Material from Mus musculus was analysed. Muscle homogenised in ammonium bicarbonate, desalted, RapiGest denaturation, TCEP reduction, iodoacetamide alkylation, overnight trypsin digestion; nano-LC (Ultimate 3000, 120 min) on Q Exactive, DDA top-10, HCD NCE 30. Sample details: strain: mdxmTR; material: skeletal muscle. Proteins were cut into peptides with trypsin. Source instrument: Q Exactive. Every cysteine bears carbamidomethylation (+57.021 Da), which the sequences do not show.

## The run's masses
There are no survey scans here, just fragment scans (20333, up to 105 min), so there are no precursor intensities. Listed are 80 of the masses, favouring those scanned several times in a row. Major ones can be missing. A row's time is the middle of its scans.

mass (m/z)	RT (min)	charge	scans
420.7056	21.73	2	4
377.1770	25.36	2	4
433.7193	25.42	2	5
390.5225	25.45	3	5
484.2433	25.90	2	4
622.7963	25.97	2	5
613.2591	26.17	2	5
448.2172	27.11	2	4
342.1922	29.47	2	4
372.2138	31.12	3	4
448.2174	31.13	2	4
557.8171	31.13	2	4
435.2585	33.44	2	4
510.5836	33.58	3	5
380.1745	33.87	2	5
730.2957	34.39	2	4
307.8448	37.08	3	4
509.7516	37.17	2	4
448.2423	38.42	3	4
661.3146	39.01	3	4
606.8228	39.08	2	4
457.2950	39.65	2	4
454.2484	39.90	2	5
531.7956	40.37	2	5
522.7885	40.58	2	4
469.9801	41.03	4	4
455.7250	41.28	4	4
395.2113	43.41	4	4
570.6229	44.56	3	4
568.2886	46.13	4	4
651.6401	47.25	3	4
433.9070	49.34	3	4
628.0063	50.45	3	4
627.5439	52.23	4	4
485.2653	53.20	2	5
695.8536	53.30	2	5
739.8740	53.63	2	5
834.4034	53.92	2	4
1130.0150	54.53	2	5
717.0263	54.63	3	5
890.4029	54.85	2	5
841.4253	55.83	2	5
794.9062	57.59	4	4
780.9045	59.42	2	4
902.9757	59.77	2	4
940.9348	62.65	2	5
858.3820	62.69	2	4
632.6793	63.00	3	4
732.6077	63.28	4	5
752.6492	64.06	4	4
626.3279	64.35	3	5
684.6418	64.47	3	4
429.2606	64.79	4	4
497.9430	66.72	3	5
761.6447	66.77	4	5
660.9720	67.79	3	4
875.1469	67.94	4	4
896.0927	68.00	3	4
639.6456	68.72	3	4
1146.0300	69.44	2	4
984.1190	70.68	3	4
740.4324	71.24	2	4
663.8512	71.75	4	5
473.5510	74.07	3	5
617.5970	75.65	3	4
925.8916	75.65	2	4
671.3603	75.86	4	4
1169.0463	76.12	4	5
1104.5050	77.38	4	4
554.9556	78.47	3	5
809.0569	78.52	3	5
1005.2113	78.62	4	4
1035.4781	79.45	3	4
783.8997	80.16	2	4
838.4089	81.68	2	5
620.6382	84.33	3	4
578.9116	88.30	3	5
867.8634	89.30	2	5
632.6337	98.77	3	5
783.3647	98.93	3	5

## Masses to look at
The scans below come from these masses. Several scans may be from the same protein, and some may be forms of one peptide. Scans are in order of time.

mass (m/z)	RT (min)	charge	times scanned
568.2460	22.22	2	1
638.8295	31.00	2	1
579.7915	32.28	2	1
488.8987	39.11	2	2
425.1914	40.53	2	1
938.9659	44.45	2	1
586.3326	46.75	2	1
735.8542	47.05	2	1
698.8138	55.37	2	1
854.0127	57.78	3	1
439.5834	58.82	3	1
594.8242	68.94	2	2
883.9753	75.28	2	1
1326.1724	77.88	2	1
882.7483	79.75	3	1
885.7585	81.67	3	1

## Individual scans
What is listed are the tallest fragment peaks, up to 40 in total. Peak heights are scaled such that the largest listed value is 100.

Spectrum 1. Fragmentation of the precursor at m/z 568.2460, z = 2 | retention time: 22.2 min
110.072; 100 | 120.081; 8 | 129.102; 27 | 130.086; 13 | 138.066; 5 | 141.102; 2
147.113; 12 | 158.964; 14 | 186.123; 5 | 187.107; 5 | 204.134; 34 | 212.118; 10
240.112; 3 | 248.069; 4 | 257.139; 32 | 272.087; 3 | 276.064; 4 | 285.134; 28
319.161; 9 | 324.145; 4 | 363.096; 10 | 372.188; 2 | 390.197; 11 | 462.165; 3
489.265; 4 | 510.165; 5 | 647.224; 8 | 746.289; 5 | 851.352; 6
Ions assigned:
mz,ion
110.072,imm. H
120.081,imm. F
129.102,y1-H2O
130.086,y1-NH3
147.113,y1
186.123,y2-H2O
187.107,y2-NH3
204.134,y2
248.069,SC internal
257.139,a2
276.064,CD internal
285.134,b2
319.161,y3
363.096,SCD internal
372.188,y4-H2O
390.197,y4
462.165,SCDV internal
489.265,y5
510.165,FSCD internal
647.224,b5
746.289,b6
851.352,y8
Proposed peptides: {"HFSCDVADGK": "99%"}

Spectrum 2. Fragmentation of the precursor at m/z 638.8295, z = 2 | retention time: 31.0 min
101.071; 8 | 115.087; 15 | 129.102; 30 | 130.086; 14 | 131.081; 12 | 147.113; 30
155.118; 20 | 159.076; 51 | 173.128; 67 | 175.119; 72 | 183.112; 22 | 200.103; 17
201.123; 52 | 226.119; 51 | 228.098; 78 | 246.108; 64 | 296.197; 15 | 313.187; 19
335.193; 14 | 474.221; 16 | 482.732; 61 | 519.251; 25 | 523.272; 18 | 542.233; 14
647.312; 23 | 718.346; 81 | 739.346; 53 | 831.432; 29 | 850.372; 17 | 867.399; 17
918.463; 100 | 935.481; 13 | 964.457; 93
Ions assigned:
mz,ion
101.071,imm. Q
131.081,a2
159.076,b2
173.128,SI-CO internal
175.119,y1
183.112,SI-H2O internal
200.103,AQ internal
201.123,SI internal
228.098,b3-H2O
246.108,b3
313.187,LAQ internal
519.251,y4
647.312,y5
718.346,y6
831.432,y7
918.463,y8
Proposed peptides: {"TGSISLAQTQDR": "99%"}

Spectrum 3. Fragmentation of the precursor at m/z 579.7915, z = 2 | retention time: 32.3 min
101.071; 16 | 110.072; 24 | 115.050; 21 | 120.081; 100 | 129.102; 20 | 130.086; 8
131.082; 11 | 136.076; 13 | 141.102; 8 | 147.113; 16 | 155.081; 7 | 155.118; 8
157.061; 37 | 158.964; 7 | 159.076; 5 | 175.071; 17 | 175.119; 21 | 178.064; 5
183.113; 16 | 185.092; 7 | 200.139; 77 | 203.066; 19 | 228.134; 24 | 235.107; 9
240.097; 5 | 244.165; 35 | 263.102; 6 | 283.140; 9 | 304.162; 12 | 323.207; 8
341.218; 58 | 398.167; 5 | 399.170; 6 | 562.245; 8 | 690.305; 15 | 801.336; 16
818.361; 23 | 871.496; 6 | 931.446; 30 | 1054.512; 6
Ions assigned:
mz,ion
101.071,imm. Q
175.119,y1
200.139,a2
228.134,b2
304.162,y2
323.207,b3-H2O
341.218,b3
562.245,y4
690.305,y5
801.336,y6-NH3
818.361,y6
931.446,y7
Proposed peptides: {"NLLQQEEER": "99%"}

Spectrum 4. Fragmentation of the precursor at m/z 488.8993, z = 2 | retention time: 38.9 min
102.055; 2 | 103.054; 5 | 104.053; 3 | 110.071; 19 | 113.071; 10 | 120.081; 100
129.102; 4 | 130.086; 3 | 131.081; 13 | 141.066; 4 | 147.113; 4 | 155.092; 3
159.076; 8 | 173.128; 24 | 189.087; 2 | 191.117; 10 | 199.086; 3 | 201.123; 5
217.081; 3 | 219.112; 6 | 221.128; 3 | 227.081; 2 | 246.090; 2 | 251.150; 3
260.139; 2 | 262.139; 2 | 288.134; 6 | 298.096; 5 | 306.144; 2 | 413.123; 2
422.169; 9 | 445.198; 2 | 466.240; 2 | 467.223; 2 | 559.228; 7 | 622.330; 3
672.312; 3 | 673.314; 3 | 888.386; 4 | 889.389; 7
Ions assigned: no assignments
Proposed peptides: unknown
Part of the spectrum fits: GTFASLSELHCDK, charge 3, m/z 488.90; its peaks: y1 147.113, b2 159.076, y2 262.139, b3 306.144, y3 422.169, y4 559.228, y5 672.312, y7 888.386

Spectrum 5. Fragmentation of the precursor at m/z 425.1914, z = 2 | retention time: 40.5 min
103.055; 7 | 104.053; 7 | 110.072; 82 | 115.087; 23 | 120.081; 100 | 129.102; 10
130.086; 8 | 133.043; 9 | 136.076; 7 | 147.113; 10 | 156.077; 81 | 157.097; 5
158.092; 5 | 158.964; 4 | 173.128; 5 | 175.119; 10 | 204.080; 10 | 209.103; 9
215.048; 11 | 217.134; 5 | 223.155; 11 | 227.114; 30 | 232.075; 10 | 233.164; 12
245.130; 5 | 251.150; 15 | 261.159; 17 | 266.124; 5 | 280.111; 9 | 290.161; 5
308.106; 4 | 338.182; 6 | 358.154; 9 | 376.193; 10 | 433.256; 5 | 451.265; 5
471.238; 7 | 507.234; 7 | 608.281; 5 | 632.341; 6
Ions assigned:
mz,ion
104.053,imm. M
110.072,imm. H
120.081,imm. F
133.043,imm. C(cam)
156.077,y1
204.080,a2
209.103,y2-H2O
227.114,y2
232.075,b2
233.164,FL-CO internal
245.130,LM internal
261.159,FL internal
280.111,CF-CO internal
308.106,CF internal
358.154,y3
471.238,y4
Proposed peptides: {"ACFLMAH": "98%"}

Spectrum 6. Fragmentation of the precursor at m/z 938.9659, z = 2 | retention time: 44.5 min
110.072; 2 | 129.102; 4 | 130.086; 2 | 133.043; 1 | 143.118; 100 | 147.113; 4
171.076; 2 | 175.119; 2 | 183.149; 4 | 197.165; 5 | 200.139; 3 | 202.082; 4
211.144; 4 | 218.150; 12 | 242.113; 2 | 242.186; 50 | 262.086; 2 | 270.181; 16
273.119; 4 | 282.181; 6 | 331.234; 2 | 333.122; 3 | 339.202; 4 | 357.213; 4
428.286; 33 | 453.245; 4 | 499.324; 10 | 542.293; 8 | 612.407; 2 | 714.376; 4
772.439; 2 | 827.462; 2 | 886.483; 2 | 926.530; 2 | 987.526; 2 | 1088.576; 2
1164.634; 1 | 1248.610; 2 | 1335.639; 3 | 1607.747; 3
Ions assigned: no assignments
Proposed peptides: not identified

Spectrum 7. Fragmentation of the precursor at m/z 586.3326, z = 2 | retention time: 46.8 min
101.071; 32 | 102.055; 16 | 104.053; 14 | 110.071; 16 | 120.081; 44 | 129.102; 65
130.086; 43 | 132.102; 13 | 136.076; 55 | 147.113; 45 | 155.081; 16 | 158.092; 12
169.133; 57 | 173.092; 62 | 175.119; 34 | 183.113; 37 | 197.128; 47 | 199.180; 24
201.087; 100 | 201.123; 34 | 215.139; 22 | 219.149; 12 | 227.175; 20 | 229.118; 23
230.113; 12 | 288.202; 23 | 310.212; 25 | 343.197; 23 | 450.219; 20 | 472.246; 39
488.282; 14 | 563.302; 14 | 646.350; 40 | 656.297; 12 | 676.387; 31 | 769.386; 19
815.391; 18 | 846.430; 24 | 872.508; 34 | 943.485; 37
Ions assigned:
mz,ion
102.055,imm. E
129.102,y1-H2O
130.086,y1-NH3
147.113,y1
173.092,a2
201.087,b2
310.212,PVL internal
450.219,y4
563.302,y5
676.387,y6
872.508,y8
Proposed peptides: {"AEVPVLLTSDK": "99%"}

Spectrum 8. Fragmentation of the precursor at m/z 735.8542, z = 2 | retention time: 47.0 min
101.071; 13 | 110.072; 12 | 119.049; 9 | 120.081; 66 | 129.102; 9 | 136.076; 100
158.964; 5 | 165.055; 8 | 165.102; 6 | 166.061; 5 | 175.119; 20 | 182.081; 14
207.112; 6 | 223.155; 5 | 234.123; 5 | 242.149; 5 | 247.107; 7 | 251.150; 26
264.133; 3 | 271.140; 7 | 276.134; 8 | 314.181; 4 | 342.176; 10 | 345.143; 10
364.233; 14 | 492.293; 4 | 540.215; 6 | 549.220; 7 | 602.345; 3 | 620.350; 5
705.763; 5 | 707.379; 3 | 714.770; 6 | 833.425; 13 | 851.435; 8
Ions assigned:
mz,ion
101.071,imm. Q
110.072,imm. H
120.081,imm. F
136.076,imm. Y
182.081,y1
223.155,a2
242.149,LQ internal
251.150,b2
276.134,FQ internal
345.143,y2
364.233,b3
492.293,b4
602.345,b5-H2O
620.350,b5
707.379,b6
833.425,b8-H2O
851.435,b8
Proposed peptides: {"LHLQQSGSFQYY": "99%"}

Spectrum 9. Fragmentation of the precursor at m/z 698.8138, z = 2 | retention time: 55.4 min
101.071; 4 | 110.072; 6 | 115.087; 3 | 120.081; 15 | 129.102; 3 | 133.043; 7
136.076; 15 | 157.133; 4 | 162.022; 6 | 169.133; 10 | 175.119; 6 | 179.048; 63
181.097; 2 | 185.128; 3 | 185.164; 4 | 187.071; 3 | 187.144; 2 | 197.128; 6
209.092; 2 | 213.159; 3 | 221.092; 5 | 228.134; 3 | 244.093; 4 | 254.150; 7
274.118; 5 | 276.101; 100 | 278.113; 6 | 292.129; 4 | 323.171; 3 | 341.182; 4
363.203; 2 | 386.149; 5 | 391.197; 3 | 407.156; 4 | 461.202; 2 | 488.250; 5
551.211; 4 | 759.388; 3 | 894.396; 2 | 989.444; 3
Ions assigned:
mz,ion
101.071,imm. Q
120.081,imm. F
133.043,imm. C(cam)
136.076,imm. Y
169.133,PV-CO internal
179.048,y1
187.071,GE internal
197.128,PV internal
221.092,b2
228.134,VQ internal
244.093,GGE internal
254.150,PVG internal
274.118,GSF-H2O internal
276.101,y2
278.113,b3
292.129,GSF internal
341.182,PVGS internal
386.149,y3-H2O
391.197,VGSF internal
407.156,b4
488.250,PVGSF internal
894.396,b9
Proposed peptides: {"YGGEPVGSFVQPC": "99%"}

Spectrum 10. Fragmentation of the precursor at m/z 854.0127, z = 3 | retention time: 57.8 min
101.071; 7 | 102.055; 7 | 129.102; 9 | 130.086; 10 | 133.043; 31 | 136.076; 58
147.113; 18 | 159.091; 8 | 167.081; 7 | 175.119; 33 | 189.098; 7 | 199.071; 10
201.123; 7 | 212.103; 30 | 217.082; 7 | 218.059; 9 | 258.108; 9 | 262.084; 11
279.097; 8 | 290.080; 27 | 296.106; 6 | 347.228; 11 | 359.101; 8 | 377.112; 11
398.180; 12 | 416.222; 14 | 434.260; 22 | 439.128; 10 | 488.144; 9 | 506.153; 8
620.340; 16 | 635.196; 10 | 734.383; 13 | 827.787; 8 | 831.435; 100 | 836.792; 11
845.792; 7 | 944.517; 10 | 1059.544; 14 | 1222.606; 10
Ions assigned:
mz,ion
101.071,imm. Q
102.055,imm. E
129.102,y1-H2O
130.086,y1-NH3
133.043,a1
136.076,imm. Y
147.113,y1
159.091,imm. W
199.071,ES-H2O internal
201.123,SL internal
212.103,PN internal
217.082,ES internal
218.059,GC internal
258.108,EQ internal
262.084,a2
279.097,YD internal
290.080,b2
347.228,y3
359.101,b3-H2O
377.112,b3
398.180,PNW internal
416.222,y7++
434.260,y4
439.128,CYD internal
488.144,b4-H2O
506.153,b4
620.340,y5
635.196,b5
734.383,y6
831.435,y7
944.517,y8
1059.544,y9
1222.606,y10
Proposed peptides: {"CESEEQEDGGGCYDIPNWSSLK": "99%"}

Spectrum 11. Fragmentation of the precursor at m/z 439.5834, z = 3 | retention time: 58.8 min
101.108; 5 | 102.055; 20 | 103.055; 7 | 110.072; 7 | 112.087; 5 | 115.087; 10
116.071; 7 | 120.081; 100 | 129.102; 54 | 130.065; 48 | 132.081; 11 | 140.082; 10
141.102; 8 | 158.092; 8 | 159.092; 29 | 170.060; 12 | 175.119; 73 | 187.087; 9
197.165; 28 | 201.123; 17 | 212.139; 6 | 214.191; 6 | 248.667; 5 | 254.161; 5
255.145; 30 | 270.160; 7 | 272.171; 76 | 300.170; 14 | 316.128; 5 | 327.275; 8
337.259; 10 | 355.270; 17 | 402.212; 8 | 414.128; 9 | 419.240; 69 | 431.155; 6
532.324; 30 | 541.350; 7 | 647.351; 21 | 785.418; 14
Ions assigned:
mz,ion
101.108,a1
102.055,imm. E
112.087,imm. R-NH3
120.081,imm. F
158.092,y1-NH3
159.092,imm. W
175.119,y1
214.191,a2
254.161,y2-H2O
255.145,y2-NH3
272.171,y2
300.170,IW internal
316.128,WE internal
327.275,a3
337.259,b3-H2O
355.270,b3
402.212,y3-NH3
419.240,y3
431.155,WED internal
532.324,y4
541.350,b4
647.351,y5
785.418,b6
Proposed peptides: {"KIIWEDIFPR": "99%"}

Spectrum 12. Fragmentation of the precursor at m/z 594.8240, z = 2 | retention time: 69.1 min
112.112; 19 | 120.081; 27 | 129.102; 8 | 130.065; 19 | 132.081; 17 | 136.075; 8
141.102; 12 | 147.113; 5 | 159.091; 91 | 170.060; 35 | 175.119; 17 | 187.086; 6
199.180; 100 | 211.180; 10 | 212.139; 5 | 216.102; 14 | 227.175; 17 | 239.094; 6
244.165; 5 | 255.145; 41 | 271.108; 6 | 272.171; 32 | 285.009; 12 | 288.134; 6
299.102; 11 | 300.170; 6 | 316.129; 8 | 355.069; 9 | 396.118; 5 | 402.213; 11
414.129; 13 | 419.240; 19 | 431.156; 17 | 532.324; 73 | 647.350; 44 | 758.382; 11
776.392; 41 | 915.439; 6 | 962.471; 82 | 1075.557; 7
Against scan 11, the neutral mass is about 128.09 Da lighter. The peaks in common include scan 11's y1, y2, y3, y4 and y5. Moved by the same mass: scan 11's b3 to 227.175 (b2 here).
Ions assigned:
mz,ion
120.081,imm. F
159.091,imm. W
175.119,y1
199.180,a2
227.175,b2
255.145,y2-NH3
272.171,y2
288.134,WE-CO internal
300.170,IW internal
316.129,WE internal
402.213,y3-NH3
419.240,y3
431.156,WED internal
532.324,y4
647.350,y5
758.382,y6-H2O
776.392,y6
962.471,y7
1075.557,y8
Proposed peptides: {"IIWEDIFPR": "99%"}

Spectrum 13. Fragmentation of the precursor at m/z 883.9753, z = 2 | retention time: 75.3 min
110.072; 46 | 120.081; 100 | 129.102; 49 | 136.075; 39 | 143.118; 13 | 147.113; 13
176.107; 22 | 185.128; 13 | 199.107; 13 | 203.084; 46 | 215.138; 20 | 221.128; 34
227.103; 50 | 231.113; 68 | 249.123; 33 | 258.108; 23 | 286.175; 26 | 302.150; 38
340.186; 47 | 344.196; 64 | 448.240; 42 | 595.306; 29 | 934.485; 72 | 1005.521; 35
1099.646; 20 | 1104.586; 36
Ions assigned:
mz,ion
120.081,imm. F
129.102,y1-H2O
147.113,y1
185.128,IA internal
199.107,PE-CO internal
203.084,AM internal
215.138,TI internal
221.128,a2
227.103,PE internal
231.113,b2-H2O
249.123,b2
286.175,TIA internal
302.150,AMV internal
340.186,PEL internal
344.196,b3-H2O
448.240,y4
595.306,y5
934.485,y8
1005.521,y9
1104.586,y10
Proposed peptides: {"FTIAMVVAPELFTAEK": "90%"}

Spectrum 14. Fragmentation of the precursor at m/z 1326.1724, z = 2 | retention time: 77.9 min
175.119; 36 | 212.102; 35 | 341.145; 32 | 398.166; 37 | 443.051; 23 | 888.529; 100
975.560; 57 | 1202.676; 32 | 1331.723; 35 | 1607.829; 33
Ions assigned:
mz,ion
175.119,y1
212.102,PN internal
341.145,PNE internal
398.166,b4
888.529,y8
975.560,y9
1202.676,y11
1331.723,y12
1607.829,y14
Proposed peptides: {"GPNEYIQEIEFENLSPGSVIIFR": "90%"}

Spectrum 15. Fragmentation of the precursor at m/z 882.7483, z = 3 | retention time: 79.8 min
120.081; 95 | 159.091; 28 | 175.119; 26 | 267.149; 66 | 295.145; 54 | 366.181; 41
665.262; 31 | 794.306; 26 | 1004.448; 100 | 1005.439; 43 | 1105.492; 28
Ions assigned:
mz,ion
120.081,imm. F
159.091,imm. W
175.119,y1
267.149,a2
295.145,b2
366.181,b3
665.262,y6
794.306,y7
1004.448,y9
1105.492,y10
Proposed peptides: {"FFAFWGQDLNTLTTPLECGGESR": "90%"}

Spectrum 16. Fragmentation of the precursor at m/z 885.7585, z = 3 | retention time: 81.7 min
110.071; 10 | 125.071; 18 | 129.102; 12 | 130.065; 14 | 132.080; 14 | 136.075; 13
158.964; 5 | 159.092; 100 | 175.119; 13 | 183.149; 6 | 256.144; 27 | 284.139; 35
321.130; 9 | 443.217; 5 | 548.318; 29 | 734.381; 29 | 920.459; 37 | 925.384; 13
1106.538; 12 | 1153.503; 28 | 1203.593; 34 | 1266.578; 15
Ions assigned:
mz,ion
110.071,imm. H
136.075,imm. Y
159.092,imm. W
175.119,y1
256.144,WP-CO internal
284.139,WP internal
548.318,y4
734.381,y6
920.459,y7
925.384,b8
1106.538,y8
1153.503,b10
1203.593,y9
1266.578,b11
Proposed peptides: {"ILDDHDTDLDLWPWWGEPIYR": "90%"}

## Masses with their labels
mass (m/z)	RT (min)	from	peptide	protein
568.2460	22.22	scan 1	HFSCDVADGK	Agl
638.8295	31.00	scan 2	TGSISLAQTQDR	Pdpr
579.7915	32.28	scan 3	NLLQQEEER	Map4
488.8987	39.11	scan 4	unknown	-
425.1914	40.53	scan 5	ACFLMAH	Agl
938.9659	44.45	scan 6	unknown	-
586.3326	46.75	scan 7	AEVPVLLTSDK	Map4
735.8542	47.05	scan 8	LHLQQSGSFQYY	Agl
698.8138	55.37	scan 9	YGGEPVGSFVQPC	Agl
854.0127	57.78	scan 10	CESEEQEDGGGCYDIPNWSSLK	Agl
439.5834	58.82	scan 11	KIIWEDIFPR	Agl
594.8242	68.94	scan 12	IIWEDIFPR	Agl
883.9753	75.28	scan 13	FTIAMVVAPELFTAEK	Agl
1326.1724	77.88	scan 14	GPNEYIQEIEFENLSPGSVIIFR	Agl
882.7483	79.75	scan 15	FFAFWGQDLNTLTTPLECGGESR	Pdpr
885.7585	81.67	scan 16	ILDDHDTDLDLWPWWGEPIYR	Pdpr

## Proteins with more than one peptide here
- Scans 1, 5, 8, 9, 10, 11, 12, 13 and 14: 9 peptides of Glycogen debranching enzyme (Agl, F8VPN4). These scans cover residues 83-94, 256-265, 286-295, 452-458, 596-608, 827-849, 911-932 and 1381-1396 of its 1532 residues.
- Scans 2, 15 and 16: 3 peptides of Pyruvate dehydrogenase phosphatase regulatory subunit, mitochondrial (Pdpr, Q7TSQ8). These scans cover residues 124-135, 717-739 and 770-790 of its 878 residues.
- Scans 3 and 7: 2 peptides of Microtubule-associated protein (Map4, A0A0G2JFH2). These scans cover residues 240-248 and 413-423 of its 1441 residues.